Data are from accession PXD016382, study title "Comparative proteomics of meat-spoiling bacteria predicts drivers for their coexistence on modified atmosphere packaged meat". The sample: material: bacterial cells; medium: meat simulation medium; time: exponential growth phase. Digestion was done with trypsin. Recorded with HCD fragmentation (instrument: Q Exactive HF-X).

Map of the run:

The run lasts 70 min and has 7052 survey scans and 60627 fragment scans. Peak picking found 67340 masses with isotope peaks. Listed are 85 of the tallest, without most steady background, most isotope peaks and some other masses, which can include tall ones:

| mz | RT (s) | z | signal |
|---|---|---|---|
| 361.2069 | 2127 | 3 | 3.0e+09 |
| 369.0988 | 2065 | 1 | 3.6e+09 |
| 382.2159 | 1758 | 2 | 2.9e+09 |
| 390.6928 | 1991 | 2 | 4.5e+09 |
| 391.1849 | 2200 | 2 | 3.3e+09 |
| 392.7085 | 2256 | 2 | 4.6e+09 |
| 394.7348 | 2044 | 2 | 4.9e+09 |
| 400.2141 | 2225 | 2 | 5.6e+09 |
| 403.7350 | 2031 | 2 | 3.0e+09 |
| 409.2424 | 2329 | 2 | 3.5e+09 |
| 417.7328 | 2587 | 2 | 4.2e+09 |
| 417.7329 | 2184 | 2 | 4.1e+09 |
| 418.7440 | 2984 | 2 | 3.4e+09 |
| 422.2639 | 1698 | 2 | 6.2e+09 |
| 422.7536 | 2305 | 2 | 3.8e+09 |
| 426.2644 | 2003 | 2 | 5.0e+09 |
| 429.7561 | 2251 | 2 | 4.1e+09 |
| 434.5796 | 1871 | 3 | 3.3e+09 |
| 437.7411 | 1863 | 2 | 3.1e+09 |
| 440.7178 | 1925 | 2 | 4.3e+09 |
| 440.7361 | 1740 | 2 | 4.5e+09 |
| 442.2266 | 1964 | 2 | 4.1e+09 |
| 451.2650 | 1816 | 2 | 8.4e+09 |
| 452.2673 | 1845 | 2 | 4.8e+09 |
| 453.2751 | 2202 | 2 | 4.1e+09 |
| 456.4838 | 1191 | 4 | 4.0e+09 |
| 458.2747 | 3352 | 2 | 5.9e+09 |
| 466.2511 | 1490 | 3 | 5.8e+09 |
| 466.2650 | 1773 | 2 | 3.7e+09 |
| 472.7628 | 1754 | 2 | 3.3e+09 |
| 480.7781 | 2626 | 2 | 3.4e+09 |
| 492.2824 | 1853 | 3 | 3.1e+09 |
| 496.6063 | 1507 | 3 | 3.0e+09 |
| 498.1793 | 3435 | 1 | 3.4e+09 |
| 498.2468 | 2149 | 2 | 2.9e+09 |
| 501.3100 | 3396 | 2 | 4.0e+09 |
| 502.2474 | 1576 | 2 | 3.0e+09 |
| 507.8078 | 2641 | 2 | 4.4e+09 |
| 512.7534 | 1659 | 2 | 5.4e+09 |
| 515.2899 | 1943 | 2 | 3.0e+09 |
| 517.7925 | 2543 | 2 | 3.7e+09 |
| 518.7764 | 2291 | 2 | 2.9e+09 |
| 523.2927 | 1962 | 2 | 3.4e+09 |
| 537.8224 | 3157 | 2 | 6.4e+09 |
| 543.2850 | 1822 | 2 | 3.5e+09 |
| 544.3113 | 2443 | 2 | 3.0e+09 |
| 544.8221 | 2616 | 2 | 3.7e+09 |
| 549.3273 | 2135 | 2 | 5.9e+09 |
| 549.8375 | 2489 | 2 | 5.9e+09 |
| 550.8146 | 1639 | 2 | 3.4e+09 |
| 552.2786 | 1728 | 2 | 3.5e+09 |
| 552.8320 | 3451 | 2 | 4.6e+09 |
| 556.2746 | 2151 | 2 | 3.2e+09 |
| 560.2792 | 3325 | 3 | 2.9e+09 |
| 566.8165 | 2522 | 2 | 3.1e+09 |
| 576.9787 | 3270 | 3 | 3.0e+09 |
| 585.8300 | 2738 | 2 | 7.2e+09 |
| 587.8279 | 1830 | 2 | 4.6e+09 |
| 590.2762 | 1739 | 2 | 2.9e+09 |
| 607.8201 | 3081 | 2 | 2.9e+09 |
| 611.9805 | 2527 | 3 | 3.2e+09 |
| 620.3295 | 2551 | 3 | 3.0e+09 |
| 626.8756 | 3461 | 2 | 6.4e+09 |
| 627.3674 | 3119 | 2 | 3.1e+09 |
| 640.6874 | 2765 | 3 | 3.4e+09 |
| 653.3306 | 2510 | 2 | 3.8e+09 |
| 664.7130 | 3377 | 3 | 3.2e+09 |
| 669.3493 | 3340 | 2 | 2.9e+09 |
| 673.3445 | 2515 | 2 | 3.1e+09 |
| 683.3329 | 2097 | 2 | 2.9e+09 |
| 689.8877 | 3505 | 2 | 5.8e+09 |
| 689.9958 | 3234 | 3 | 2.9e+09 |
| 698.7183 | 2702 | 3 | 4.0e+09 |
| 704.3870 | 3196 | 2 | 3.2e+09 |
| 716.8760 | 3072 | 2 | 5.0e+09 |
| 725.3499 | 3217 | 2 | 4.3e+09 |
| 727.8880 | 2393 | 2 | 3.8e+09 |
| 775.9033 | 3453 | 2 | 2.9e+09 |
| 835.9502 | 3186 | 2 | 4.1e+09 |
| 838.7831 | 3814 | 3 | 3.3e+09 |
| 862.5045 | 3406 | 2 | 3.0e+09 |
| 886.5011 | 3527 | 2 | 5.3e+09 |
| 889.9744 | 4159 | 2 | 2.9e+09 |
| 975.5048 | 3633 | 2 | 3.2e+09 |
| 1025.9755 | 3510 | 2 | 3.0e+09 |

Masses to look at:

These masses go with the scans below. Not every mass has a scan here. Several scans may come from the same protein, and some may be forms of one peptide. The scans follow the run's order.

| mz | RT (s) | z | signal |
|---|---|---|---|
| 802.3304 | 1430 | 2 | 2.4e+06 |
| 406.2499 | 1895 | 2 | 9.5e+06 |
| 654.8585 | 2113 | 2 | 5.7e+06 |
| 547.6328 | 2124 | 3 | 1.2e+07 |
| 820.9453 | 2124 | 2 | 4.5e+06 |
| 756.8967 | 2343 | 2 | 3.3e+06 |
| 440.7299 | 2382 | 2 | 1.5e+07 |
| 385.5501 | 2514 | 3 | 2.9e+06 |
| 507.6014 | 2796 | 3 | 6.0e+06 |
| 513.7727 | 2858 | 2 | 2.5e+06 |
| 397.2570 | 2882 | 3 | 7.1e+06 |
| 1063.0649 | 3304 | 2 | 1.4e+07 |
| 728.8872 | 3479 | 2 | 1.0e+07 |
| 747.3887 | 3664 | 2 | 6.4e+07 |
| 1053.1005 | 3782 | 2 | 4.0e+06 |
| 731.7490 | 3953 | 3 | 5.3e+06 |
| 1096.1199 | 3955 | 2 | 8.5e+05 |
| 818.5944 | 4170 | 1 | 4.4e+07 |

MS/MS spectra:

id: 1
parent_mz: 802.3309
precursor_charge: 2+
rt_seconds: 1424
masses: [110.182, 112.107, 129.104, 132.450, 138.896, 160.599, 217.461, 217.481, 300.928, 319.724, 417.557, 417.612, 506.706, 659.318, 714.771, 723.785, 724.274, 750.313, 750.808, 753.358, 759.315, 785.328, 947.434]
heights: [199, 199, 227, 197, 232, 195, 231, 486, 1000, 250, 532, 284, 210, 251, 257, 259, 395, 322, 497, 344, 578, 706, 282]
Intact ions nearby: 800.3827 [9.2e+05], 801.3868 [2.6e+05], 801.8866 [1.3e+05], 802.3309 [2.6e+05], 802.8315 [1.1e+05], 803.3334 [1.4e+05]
Fragment matches: no ion series assigned
Peptide call: unidentified

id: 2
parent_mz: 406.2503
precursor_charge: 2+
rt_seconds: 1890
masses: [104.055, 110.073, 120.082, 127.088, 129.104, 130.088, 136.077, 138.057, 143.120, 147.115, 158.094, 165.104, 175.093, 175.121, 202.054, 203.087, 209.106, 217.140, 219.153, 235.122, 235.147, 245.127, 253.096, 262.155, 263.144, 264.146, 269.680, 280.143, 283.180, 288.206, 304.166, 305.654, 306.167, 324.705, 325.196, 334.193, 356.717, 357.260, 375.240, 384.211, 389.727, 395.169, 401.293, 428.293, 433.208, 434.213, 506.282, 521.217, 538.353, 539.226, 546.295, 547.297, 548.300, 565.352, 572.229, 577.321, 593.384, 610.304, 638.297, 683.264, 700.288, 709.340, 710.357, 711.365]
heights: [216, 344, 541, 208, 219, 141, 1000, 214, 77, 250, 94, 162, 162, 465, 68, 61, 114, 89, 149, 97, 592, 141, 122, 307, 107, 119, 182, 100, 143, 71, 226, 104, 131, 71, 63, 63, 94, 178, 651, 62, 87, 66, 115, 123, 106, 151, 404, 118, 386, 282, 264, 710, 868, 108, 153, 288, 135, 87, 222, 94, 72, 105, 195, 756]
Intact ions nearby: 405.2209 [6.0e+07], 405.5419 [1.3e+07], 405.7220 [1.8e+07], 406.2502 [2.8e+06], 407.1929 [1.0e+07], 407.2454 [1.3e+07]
Fragment matches: [(110.07, "Imm-H"), (120.08, "Imm-F"), (129.10, "y1-H2O"), (130.09, "y1-NH3"), (147.12, "y1"), (219.15, "a2"), (283.18, "y5(2+)"), (356.72, "y6(2+)"), (384.21, "b3"), (428.29, "y4"), (565.35, "y5")]
Peptide call: VFHAPLK
Match confidence: probable, 90%
Source protein: Homoserine kinase (thrB, A0AB35G0P6)

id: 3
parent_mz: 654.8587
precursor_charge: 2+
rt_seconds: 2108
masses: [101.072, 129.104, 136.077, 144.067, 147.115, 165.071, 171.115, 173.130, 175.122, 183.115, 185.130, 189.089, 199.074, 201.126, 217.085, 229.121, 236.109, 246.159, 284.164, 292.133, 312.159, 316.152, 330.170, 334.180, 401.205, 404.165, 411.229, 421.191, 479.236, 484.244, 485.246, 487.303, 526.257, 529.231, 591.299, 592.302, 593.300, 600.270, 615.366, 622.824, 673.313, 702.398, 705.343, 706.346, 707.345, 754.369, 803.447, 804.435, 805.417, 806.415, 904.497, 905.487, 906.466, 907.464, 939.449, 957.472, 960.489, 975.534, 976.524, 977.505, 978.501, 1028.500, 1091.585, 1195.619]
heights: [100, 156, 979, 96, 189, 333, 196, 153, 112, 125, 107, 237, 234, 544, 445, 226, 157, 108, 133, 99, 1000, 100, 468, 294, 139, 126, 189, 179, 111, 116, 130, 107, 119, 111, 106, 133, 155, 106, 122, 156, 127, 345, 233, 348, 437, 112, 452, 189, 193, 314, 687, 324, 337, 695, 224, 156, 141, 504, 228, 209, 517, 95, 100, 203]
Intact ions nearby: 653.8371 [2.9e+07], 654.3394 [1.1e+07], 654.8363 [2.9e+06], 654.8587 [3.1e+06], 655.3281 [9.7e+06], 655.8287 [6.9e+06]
Fragment matches: [(101.07, "Imm-Q"), (136.08, "Imm-Y"), (171.12, "b2"), (175.12, "y1"), (246.16, "y2"), (292.13, "internal-GYA"), (334.18, "b3"), (487.30, "y4"), (615.37, "y5"), (702.40, "y6"), (803.45, "y7"), (904.50, "y8"), (975.53, "y9"), (1195.62, "y11")]
Peptide call: IGYATTSQQIAR
Match confidence: secure, 99%
Source protein: Uncharacterized protein (KII88_05505, A0AB35FZN2)
Probably co-isolated: DTLATVNGQQMK, 2+, precursor 653.34. Ions: y1 147.12, b2 217.09, b3 330.17, b4 401.21, y5 591.30, y6 705.34

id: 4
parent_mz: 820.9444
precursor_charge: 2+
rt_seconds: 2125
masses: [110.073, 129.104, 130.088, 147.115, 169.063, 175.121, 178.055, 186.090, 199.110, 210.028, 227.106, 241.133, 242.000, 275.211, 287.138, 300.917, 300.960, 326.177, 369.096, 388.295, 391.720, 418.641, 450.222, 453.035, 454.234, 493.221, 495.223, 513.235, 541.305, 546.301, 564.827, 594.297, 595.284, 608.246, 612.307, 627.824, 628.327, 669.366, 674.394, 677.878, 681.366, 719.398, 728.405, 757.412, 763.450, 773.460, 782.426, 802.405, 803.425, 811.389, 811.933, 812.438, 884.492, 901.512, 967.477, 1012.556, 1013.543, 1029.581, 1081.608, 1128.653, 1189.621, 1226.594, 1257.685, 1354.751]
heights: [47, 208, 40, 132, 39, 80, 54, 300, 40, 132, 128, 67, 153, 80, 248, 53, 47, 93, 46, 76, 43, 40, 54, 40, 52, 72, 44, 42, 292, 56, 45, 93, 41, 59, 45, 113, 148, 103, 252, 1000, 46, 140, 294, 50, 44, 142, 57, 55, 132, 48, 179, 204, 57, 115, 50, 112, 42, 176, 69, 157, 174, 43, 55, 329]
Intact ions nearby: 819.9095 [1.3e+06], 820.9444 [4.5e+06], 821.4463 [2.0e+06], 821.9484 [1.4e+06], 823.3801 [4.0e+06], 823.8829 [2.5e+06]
Fragment matches: [(129.10, "y1-H2O"), (130.09, "y1-NH3"), (147.12, "y1"), (169.06, "b2-NH3"), (186.09, "b2"), (199.11, "internal-TP"), (227.11, "internal-PE"), (275.21, "y2"), (287.14, "b3"), (326.18, "internal-PEV"), (388.30, "y3"), (454.23, "internal-PEVQ"), (495.22, "b5-H2O"), (513.24, "b5"), (564.83, "y10(2+)"), (594.30, "b6-H2O"), (595.28, "b6-NH3"), (612.31, "b6"), (669.37, "y12-NH3(2+)"), (674.39, "y6"), (677.88, "y12(2+)"), (681.37, "internal-PEVQQV"), (719.40, "y13-H2O(2+)"), (728.41, "y13(2+)"), (773.46, "y7"), (811.93, "p-H2O(2+)"), (812.44, "p-NH3(2+)"), (884.49, "y8-NH3"), (901.51, "y8"), (1012.56, "y9-NH3"), (1029.58, "y9"), (1128.65, "y10"), (1257.69, "y11"), (1354.75, "y12")]
Peptide call: ANTPEVQQVGNDLKK
Match confidence: secure, 99%
Source protein: L-lactate dehydrogenase (KII88_00340, A0AB35FX58)

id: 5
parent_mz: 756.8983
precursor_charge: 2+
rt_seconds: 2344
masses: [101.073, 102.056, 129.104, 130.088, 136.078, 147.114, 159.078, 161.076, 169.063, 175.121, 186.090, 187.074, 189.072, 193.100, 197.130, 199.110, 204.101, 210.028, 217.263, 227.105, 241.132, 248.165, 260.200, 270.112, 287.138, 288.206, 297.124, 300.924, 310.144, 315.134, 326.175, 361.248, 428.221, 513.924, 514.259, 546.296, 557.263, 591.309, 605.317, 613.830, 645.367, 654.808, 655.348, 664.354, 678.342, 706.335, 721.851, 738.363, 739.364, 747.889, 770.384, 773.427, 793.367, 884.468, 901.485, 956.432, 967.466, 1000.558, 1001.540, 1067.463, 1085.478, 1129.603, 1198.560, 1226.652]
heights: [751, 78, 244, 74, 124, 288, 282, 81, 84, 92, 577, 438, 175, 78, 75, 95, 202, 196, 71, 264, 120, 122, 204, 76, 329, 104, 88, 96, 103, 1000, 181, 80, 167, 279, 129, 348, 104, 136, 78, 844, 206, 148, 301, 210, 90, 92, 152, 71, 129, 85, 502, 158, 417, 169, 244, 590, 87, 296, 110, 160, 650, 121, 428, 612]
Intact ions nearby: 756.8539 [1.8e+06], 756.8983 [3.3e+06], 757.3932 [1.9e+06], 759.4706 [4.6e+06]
Relative to scan 4, this peptide measures about 128.09 Da lighter. The peaks in common include scan 4's b2, b3 and y1. Shifted by that mass: that scan's y3 to 260.20 (y2 here), y6 to 546.30 (y5 here), y7 to 645.37 (y6 here), y8 to 773.43 (y7 here), y9 to 901.49 (y8 here).
Fragment matches: [(101.07, "Imm-Q"), (102.06, "Imm-E"), (129.10, "y1-H2O"), (130.09, "y1-NH3"), (147.11, "y1"), (169.06, "b2-NH3"), (186.09, "b2"), (260.20, "y2"), (270.11, "b3-NH3"), (287.14, "b3"), (326.18, "internal-PEV"), (546.30, "y5"), (605.32, "y11-NH3(2+)"), (613.83, "y11(2+)"), (645.37, "y6"), (655.35, "y12-H2O(2+)"), (664.35, "y12(2+)"), (747.89, "p-H2O(2+)"), (773.43, "y7"), (901.49, "y8"), (1000.56, "y9"), (1129.60, "y10"), (1226.65, "y11")]
Peptide call: ANTPEVQQVGNDLK
Match confidence: secure, 99%
Source protein: L-lactate dehydrogenase (KII88_00340, A0AB35FX58)
Probably co-isolated: DAQIEYSDDDITK, 2+, precursor 756.85. Ions: b2 187.07, y2 248.17, b3 315.13, y3 361.25, b4 428.22, b5 557.26, y5 591.31, y6 706.34, y7 793.37, y8 956.43, y9 1085.48, y10 1198.56

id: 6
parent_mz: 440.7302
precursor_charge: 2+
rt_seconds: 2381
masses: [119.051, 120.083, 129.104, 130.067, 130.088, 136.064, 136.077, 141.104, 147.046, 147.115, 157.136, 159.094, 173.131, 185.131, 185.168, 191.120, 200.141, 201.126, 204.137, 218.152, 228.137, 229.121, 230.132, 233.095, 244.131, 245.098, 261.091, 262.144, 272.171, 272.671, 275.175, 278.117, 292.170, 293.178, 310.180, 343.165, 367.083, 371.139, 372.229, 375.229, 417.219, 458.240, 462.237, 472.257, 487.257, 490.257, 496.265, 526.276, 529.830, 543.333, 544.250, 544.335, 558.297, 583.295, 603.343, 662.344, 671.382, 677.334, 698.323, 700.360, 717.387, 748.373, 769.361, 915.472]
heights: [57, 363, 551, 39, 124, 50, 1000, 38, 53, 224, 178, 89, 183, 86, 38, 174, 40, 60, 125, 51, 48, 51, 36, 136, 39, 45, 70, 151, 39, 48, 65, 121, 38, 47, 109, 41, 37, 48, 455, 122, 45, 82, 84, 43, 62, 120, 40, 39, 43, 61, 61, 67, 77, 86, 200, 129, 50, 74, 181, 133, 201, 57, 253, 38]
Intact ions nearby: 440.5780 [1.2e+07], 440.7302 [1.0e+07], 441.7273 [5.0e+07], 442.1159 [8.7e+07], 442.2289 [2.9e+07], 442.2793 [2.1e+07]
Fragment matches: [(129.10, "y1-H2O"), (130.09, "y1-NH3"), (136.08, "Imm-Y"), (147.12, "y1"), (244.13, "y2-H2O"), (261.09, "b2-NH3"), (262.14, "y2"), (278.12, "b2"), (343.17, "internal-NLD"), (375.23, "y3"), (490.26, "y4"), (603.34, "y5"), (700.36, "y6-NH3"), (717.39, "y6")]
Peptide call: YNLDLDK
Match confidence: secure, 99%
Source protein: L-lactate dehydrogenase (KII88_00340, A0AB35FX58)
Probably co-isolated: IKYPM(ox)LADPAGK, 3+, precursor 440.58. Ions: y2 204.14, y3 275.18, y4 372.23, y5 487.26, y6 558.30, y7 671.38, y9 915.47

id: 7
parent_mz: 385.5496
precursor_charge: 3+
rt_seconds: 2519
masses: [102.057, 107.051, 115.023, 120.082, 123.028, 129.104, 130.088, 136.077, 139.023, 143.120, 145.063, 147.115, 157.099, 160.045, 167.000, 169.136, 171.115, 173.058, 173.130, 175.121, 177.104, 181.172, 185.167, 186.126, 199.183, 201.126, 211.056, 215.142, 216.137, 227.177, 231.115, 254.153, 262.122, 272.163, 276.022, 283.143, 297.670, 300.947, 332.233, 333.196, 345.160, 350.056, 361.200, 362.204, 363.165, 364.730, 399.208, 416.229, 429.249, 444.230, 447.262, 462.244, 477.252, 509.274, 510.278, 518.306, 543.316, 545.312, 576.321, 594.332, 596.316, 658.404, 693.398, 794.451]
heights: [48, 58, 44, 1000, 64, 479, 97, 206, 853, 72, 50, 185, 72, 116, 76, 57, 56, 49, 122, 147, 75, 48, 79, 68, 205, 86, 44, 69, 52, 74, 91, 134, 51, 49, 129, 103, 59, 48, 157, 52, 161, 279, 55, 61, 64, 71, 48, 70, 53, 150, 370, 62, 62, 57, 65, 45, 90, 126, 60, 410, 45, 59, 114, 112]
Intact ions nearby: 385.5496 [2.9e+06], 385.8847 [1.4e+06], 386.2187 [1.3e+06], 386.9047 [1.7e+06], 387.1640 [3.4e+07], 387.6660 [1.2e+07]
Fragment matches: [(120.08, "Imm-F"), (129.10, "a2"), (130.09, "y1-NH3"), (145.06, "internal-N(deam)G-CO"), (147.12, "y1"), (157.10, "b2"), (173.06, "internal-N(deam)G"), (173.13, "internal-TV-CO"), (186.13, "a3"), (201.13, "internal-TV"), (262.12, "internal-GGF"), (297.67, "y5(2+)"), (332.23, "y3"), (429.25, "y4-H2O"), (444.23, "b5-H2O"), (447.26, "y4"), (462.24, "b5"), (594.33, "y5"), (693.40, "y6"), (794.45, "y7")]
Peptide call: VGGFTVFN(deam)GKK
Match confidence: secure, 99%
Source protein: L-lactate dehydrogenase (KII88_00340, A0AB35FX58)

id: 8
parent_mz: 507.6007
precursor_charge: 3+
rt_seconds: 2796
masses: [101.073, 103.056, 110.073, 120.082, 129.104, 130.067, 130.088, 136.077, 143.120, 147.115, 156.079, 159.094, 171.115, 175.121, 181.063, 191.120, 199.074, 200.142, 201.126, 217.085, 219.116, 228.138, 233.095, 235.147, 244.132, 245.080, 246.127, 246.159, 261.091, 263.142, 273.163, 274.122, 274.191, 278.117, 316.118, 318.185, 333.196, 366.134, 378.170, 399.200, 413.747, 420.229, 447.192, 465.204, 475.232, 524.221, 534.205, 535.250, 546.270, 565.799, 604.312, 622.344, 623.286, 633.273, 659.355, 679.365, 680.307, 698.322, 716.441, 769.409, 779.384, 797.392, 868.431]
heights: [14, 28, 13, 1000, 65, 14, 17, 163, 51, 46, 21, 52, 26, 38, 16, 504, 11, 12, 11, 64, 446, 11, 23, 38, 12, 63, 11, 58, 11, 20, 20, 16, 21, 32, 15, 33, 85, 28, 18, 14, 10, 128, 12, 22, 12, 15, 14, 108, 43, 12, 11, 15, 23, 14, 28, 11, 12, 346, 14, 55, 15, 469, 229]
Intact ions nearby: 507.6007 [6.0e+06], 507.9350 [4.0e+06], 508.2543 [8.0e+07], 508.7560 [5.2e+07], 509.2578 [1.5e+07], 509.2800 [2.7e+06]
Fragment matches: [(136.08, "Imm-Y"), (175.12, "y1"), (246.16, "y2"), (261.09, "b2-NH3"), (278.12, "b2"), (475.23, "y4"), (546.27, "y5"), (565.80, "y10(2+)"), (622.34, "y11(2+)"), (659.36, "y6"), (679.37, "y12(2+)")]
Peptide call: YNLDLDKIANDAR
Match confidence: probable, 90%
Source protein: L-lactate dehydrogenase (KII88_00340, A0AB35FX58)
Probably co-isolated: FAVYDSWK, 2+, precursor 508.25. Ions: y1 147.12, b2 219.12, b3 318.19, y2 333.20, y3 420.23, y5 698.32, y6 797.39, y7 868.43

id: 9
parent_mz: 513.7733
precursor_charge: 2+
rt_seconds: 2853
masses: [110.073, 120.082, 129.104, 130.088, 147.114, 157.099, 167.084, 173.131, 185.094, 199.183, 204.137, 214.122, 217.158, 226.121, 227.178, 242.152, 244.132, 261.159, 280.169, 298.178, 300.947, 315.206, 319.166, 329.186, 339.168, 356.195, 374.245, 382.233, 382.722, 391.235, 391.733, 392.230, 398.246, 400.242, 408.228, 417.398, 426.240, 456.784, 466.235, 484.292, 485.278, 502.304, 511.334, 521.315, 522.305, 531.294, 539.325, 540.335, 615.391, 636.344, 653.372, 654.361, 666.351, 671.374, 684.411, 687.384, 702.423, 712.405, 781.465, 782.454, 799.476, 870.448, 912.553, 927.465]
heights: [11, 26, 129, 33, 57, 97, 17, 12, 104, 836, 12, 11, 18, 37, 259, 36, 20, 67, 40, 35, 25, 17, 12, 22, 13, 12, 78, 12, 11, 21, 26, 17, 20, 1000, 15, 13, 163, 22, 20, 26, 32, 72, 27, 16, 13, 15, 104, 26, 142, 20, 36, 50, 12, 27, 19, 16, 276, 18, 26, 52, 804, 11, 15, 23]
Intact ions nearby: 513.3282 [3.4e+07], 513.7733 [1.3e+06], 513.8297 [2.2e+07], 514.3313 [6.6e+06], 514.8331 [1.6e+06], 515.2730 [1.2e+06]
Relative to scan 7, the neutral mass is about 128.09 Da lighter. The peaks in common include that scan's b2 and y1. Shifted by that mass: that scan's y3 to 204.14 (y2 here), y4 to 319.17 (y3 here), y5 to 466.24 (y4 here), y7 to 666.35 (y6 here).
Fragment matches: [(120.08, "Imm-F"), (129.10, "a2"), (130.09, "y1-NH3"), (147.11, "y1"), (157.10, "b2"), (204.14, "y2"), (214.12, "b3"), (319.17, "y3"), (466.24, "y4"), (666.35, "y6"), (870.45, "y8"), (927.47, "y9")]
Peptide call: VGGFTVFN(deam)GK
Match confidence: probable, 90%
Source protein: L-lactate dehydrogenase (KII88_00340, A0AB35FX58)

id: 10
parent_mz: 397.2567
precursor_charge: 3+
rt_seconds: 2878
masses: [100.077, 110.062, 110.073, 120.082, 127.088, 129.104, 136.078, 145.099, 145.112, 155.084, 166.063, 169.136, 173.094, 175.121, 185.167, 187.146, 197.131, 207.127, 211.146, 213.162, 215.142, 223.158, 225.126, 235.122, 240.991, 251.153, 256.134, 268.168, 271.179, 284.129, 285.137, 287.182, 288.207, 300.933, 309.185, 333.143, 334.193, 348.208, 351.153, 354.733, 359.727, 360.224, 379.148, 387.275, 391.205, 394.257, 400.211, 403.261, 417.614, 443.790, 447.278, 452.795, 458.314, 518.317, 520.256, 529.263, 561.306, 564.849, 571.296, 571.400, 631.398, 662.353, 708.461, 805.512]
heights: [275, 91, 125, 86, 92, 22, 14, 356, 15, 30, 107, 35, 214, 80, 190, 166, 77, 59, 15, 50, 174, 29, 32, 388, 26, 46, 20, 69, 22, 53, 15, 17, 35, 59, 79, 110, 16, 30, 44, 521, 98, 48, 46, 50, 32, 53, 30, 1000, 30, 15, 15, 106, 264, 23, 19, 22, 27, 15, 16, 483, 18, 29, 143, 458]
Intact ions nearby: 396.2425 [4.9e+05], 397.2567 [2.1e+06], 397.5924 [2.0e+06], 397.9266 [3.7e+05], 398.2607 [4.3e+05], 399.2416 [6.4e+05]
Fragment matches: [(110.07, "Imm-H"), (145.10, "a2"), (155.08, "b2-H2O"), (169.14, "internal-VP-CO"), (173.09, "b2"), (175.12, "y1"), (185.17, "internal-LV-CO"), (187.15, "internal-TL-CO"), (197.13, "internal-VP"), (207.13, "internal-PH-CO"), (213.16, "internal-LV"), (215.14, "internal-TL"), (223.16, "internal-HL-CO"), (235.12, "internal-PH"), (251.15, "internal-HL"), (268.17, "b3-H2O"), (271.18, "y2-NH3"), (288.21, "y2"), (334.19, "internal-VPH"), (348.21, "internal-PHL"), (354.73, "y6(2+)"), (387.28, "y3"), (403.26, "y7(2+)"), (447.28, "internal-LVPH"), (452.80, "y8(2+)"), (458.31, "y4"), (518.32, "internal-PHLAV"), (571.40, "y5"), (631.40, "internal-PHLAVI"), (708.46, "y6"), (805.51, "y7")]
Peptide call: ATLVPHLAVIR
Match confidence: secure, 99%
Source protein: Homoserine kinase (thrB, A0AB35G0P6)

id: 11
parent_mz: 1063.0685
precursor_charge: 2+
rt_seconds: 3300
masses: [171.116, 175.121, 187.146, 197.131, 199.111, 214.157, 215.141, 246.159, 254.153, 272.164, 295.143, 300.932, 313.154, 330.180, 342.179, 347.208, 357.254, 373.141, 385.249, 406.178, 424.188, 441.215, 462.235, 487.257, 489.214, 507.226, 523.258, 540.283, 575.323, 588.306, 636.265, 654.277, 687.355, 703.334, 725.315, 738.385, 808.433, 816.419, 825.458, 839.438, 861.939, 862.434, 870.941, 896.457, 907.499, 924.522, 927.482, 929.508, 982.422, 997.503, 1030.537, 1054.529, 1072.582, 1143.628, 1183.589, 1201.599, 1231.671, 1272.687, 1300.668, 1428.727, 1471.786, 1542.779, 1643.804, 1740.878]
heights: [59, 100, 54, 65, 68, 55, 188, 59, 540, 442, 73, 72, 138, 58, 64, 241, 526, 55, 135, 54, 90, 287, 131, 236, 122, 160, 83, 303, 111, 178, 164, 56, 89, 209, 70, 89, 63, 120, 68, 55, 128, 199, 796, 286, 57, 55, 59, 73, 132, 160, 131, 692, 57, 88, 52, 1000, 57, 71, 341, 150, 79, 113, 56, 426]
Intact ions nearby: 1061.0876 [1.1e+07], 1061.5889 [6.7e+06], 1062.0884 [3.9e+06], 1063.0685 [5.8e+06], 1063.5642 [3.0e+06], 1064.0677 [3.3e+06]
Fragment matches: [(171.12, "internal-GL"), (175.12, "y1"), (187.15, "a2"), (197.13, "b2-H2O"), (199.11, "internal-PT"), (215.14, "b2"), (246.16, "y2"), (254.15, "b3-H2O"), (272.16, "b3"), (295.14, "internal-PTN-H2O"), (313.15, "internal-PTN"), (330.18, "y3-NH3"), (342.18, "internal-NQV"), (347.21, "y3"), (357.25, "a4"), (385.25, "b4"), (441.22, "internal-PTNQ"), (462.24, "y4"), (540.28, "internal-PTNQV"), (575.32, "y5"), (687.36, "internal-PTNQVF"), (738.39, "y6"), (808.43, "b8-NH3"), (825.46, "b8"), (839.44, "y7"), (861.94, "y16-H2O(2+)"), (862.43, "y16-NH3(2+)"), (870.94, "y16(2+)"), (896.46, "y8"), (907.50, "b9-NH3"), (924.52, "b9"), (927.48, "y17(2+)"), (997.50, "y9"), (1054.53, "y10"), (1183.59, "y11-H2O"), (1201.60, "y11"), (1300.67, "y12"), (1428.73, "y13"), (1542.78, "y14"), (1740.88, "y16")]
Peptide call: ITGLPTNQVFGTGTYLDTAR
Match confidence: secure, 99%
Source protein: L-lactate dehydrogenase (KII88_00340, A0AB35FX58)

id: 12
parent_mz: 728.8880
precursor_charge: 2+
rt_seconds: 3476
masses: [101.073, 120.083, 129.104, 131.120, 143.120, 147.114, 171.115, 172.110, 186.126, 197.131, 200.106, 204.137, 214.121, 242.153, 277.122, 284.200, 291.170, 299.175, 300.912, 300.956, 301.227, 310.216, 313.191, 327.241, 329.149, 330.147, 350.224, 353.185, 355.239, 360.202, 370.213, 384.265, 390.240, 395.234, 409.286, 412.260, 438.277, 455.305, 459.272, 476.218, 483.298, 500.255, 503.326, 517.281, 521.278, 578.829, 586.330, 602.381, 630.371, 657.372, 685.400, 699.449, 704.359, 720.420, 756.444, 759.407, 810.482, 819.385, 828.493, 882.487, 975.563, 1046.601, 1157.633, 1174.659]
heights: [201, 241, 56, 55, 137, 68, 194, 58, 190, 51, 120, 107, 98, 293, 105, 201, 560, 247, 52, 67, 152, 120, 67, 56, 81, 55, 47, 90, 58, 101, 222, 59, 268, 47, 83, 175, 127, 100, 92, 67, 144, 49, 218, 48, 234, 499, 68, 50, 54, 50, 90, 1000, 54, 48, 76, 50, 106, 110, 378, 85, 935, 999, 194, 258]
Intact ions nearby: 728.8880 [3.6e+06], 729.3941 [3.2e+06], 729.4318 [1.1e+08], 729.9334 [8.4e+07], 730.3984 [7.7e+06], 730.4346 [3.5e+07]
Fragment matches: [(120.08, "Imm-F"), (129.10, "y1-H2O"), (147.11, "y1"), (186.13, "a2"), (214.12, "b2"), (329.15, "b3"), (476.22, "b4"), (521.28, "y4"), (882.49, "y7")]
Peptide call: NVDFVTFIPNYK
Match confidence: probable, 90%
Source protein: Homoserine kinase (thrB, A0AB35G0P6)
Probably co-isolated: LGIQAFEPVLVSGK, 2+, precursor 729.43. Ions: b2 171.12, y2 204.14, b3 284.20, y3 291.17, y4 390.24, b4 412.26, b5 483.30, y5 503.33, b6 630.37, y7 699.45, b7 759.41, y8 828.49, y9 975.56, y10 1046.60, y11 1174.66

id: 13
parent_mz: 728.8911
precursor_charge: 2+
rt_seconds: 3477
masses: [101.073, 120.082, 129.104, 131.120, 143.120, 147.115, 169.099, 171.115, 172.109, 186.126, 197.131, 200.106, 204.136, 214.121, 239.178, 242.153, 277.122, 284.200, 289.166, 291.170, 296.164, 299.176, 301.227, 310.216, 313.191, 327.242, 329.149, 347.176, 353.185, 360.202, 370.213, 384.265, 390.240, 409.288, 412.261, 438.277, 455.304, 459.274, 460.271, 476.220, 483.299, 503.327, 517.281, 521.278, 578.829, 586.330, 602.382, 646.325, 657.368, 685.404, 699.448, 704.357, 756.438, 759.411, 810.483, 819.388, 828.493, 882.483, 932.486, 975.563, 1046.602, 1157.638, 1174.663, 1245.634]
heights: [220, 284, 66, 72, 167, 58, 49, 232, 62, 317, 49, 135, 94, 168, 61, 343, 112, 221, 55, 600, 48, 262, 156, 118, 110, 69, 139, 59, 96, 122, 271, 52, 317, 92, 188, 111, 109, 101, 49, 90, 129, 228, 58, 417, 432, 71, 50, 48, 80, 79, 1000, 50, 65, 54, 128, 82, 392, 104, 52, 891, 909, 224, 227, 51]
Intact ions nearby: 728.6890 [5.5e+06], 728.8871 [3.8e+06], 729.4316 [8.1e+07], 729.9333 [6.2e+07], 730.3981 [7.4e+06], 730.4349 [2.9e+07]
Same precursor as scan 12 and at about the same time. Recurring here: that scan's b2, b3, b4, y1, y4 and y7.
Fragment matches: [(120.08, "Imm-F"), (129.10, "y1-H2O"), (147.12, "y1"), (186.13, "a2"), (214.12, "b2"), (329.15, "b3"), (476.22, "b4"), (521.28, "y4"), (882.48, "y7")]
Peptide call: NVDFVTFIPNYK
Match confidence: probable, 90%
Source protein: Homoserine kinase (thrB, A0AB35G0P6)
Probably co-isolated: LGIQAFEPVLVSGK, 2+, precursor 729.43. Ions: b2 171.12, y2 204.14, b3 284.20, y3 291.17, y4 390.24, b4 412.26, b5 483.30, y5 503.33, y7 699.45, b7 759.41, y8 828.49, y9 975.56, y10 1046.60, y11 1174.66

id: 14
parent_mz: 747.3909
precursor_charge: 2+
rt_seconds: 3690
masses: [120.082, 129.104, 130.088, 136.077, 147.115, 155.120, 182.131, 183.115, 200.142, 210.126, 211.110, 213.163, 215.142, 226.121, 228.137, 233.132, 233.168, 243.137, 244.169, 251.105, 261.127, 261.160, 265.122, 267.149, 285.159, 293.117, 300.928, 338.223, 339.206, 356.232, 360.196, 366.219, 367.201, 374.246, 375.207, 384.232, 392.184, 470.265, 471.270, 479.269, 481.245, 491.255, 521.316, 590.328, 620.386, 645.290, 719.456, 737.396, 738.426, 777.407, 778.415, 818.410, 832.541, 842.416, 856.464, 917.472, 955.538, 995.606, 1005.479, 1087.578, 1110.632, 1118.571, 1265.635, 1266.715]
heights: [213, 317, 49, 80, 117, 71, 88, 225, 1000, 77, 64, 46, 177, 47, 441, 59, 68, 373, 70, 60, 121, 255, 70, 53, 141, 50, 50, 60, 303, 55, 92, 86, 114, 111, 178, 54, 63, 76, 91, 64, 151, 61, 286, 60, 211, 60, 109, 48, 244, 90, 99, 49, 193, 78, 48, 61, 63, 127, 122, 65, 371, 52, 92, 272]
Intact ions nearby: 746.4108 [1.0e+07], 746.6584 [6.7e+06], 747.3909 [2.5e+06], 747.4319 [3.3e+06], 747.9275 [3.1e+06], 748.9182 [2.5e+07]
Fragment matches: [(120.08, "Imm-F"), (129.10, "y1-H2O"), (130.09, "y1-NH3"), (136.08, "Imm-Y"), (147.12, "y1"), (200.14, "a2"), (210.13, "b2-H2O"), (211.11, "b2-NH3"), (228.14, "b2"), (375.21, "b3"), (471.27, "b4-NH3"), (479.27, "y4"), (842.42, "y7"), (1005.48, "y8"), (1118.57, "y9"), (1265.64, "y10")]
Peptide call: NIFLYTFDFQGK with an M+1 precursor
Match confidence: probable, 90%
Source protein: GNAT family N-acetyltransferase (KIJ07_04635, A0ABS7V443)
Probably co-isolated: QVGVDYLVVFLNK, 2+, precursor 747.43. Ions: y2 261.16, b3 285.16, y3 374.25, b4 384.23, y4 521.32, y5 620.39, y6 719.46, y7 832.54, y8 995.61, y9 1110.63

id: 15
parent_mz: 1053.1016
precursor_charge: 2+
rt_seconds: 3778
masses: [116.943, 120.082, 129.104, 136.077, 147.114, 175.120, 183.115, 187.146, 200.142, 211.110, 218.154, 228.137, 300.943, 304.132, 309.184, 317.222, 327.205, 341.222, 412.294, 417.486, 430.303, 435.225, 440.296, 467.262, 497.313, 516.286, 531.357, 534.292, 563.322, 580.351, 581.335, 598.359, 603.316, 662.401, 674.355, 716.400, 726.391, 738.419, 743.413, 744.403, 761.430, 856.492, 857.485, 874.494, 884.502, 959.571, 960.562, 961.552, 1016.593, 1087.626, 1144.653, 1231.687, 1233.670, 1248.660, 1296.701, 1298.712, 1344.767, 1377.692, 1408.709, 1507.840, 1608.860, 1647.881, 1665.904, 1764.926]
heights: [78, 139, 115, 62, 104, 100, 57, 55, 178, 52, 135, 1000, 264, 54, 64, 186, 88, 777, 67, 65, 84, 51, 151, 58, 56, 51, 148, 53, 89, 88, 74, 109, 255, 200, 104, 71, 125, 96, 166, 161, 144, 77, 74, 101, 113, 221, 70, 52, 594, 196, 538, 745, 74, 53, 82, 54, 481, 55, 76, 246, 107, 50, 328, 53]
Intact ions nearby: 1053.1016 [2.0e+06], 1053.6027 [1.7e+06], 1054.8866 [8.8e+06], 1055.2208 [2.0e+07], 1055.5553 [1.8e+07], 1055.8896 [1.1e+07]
Fragment matches: [(129.10, "y1-H2O"), (136.08, "Imm-Y"), (147.11, "y1"), (200.14, "a2"), (211.11, "b2-NH3"), (218.15, "y2"), (228.14, "b2"), (317.22, "y3"), (327.21, "internal-NIV"), (341.22, "b3"), (412.29, "y4-H2O"), (430.30, "y4"), (440.30, "b4"), (497.31, "b5"), (531.36, "y5"), (580.35, "b6-H2O"), (581.34, "b6-NH3"), (598.36, "b6"), (662.40, "y6"), (743.41, "b7-H2O"), (744.40, "b7-NH3"), (761.43, "b7"), (856.49, "b8-H2O"), (857.49, "b8-NH3"), (959.57, "y9"), (961.55, "b9"), (1016.59, "y10"), (1087.63, "y11"), (1144.65, "y12"), (1231.69, "y13"), (1344.77, "y14"), (1507.84, "y15"), (1647.88, "y17-H2O"), (1665.90, "y17")]
Peptide call: LNIVGTYLSGAGPTVMTIVAK
Match confidence: secure, 99%
Source protein: Homoserine kinase (thrB, A0AB35G0P6)

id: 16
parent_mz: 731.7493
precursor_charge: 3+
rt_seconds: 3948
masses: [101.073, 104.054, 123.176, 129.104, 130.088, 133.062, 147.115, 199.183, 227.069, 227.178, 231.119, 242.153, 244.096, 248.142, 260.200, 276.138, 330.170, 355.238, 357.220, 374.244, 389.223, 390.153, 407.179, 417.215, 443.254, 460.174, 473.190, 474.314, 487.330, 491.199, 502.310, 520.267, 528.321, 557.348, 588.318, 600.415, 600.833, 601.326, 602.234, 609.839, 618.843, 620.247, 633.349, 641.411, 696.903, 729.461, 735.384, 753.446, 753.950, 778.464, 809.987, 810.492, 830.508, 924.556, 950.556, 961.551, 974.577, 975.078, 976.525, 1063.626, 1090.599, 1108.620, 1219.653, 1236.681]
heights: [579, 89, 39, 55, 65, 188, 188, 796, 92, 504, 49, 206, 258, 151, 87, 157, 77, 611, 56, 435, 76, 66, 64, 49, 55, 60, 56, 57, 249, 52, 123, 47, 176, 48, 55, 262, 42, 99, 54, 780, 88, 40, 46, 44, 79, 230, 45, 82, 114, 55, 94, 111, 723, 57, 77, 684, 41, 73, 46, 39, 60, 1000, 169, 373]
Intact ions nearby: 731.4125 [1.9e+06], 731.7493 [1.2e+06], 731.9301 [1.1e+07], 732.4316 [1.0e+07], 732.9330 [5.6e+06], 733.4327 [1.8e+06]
Fragment matches: [(101.07, "Imm-Q"), (129.10, "y1-H2O"), (130.09, "y1-NH3"), (147.12, "y1"), (227.07, "b2-NH3"), (244.10, "b2"), (357.22, "y3-NH3"), (374.24, "y3"), (460.17, "b4"), (528.32, "y5"), (641.41, "y6"), (696.90, "y13(2+)"), (753.45, "y14(2+)"), (753.95, "y14(2+) isotope"), (778.46, "y7"), (809.99, "y15(2+)"), (810.49, "y15(2+) isotope"), (950.56, "y9"), (974.58, "y18(2+)"), (975.08, "y18(2+) isotope")]
Peptide call: DQTDILLSELLTAHLPGQVK with an M+2 precursor
Match confidence: secure, 99%
Source protein: Homoserine kinase (thrB, A0AB35G0P6)

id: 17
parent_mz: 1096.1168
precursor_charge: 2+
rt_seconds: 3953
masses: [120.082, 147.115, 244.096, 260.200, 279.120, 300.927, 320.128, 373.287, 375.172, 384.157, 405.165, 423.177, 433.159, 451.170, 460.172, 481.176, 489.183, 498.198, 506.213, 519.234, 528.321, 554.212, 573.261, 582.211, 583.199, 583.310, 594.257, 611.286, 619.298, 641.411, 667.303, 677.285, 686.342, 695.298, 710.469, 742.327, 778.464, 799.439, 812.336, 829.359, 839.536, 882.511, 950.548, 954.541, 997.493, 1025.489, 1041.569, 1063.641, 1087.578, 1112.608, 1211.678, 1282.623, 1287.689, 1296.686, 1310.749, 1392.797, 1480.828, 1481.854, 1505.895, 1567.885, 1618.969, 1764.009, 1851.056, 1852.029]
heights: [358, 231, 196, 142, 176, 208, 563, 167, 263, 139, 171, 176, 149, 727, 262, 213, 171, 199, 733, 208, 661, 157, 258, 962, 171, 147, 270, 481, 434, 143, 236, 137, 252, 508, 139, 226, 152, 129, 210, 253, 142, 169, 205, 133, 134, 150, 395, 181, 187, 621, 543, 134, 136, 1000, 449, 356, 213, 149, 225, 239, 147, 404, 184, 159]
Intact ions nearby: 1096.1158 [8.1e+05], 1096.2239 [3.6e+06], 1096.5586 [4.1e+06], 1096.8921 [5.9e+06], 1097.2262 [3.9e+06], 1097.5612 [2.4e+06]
Fragment matches: [(147.12, "y1"), (244.10, "b2"), (460.17, "b4"), (528.32, "y5"), (573.26, "b5"), (641.41, "y6"), (686.34, "b6"), (778.46, "y7"), (799.44, "b7"), (950.55, "y9"), (997.49, "b9-H2O"), (1063.64, "y10"), (1392.80, "y13"), (1505.90, "y14"), (1618.97, "y15")]
Peptide call: DQTDILLSELLTAHLPGQVK
Match confidence: secure, 99%
Source protein: Homoserine kinase (thrB, A0AB35G0P6)

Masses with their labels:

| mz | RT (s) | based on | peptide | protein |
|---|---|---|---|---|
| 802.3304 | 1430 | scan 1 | no label | - |
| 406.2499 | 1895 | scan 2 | VFHAPLK | thrB |
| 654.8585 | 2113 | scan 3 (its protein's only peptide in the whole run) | IGYATTSQQIAR | Uncharacterized protein (A0AB35FZN2) (rests on one peptide) |
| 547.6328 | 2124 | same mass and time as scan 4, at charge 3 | ANTPEVQQVGNDLKK | L-lactate dehydrogenase (A0AB35FX58) |
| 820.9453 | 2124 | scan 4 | ANTPEVQQVGNDLKK | L-lactate dehydrogenase (A0AB35FX58) |
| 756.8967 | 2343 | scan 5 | ANTPEVQQVGNDLK | L-lactate dehydrogenase (A0AB35FX58) |
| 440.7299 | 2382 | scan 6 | YNLDLDK | L-lactate dehydrogenase (A0AB35FX58) |
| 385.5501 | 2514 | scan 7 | VGGFTVFN(deam)GKK | L-lactate dehydrogenase (A0AB35FX58) |
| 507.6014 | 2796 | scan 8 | YNLDLDKIANDAR | L-lactate dehydrogenase (A0AB35FX58) |
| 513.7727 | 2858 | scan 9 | VGGFTVFN(deam)GK | L-lactate dehydrogenase (A0AB35FX58) |
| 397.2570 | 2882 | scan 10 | ATLVPHLAVIR | thrB |
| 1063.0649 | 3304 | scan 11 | ITGLPTNQVFGTGTYLDTAR | L-lactate dehydrogenase (A0AB35FX58) |
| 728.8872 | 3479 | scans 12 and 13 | NVDFVTFIPNYK | thrB |
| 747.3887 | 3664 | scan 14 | NIFLYTFDFQGK with an M+1 precursor | GNAT family N-acetyltransferase (A0ABS7V443) |
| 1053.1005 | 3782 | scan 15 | LNIVGTYLSGAGPTVMTIVAK | thrB |
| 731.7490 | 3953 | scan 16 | DQTDILLSELLTAHLPGQVK with an M+2 precursor | thrB |
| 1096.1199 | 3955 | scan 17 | DQTDILLSELLTAHLPGQVK | thrB |
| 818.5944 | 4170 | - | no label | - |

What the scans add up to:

- Scans 2, 10, 12, 13, 15, 16 and 17: 5 peptides of Homoserine kinase (thrB, A0AB35G0P6). These scans cover residues 144-150, 154-165, 221-231 and 237-277 of its 293 residues.
- Scans 4, 5, 6, 7, 8, 9 and 11: 7 peptides of L-lactate dehydrogenase (KII88_00340, A0AB35FX58). These scans cover residues 95-109, 133-152 and 201-224 of its 304 residues.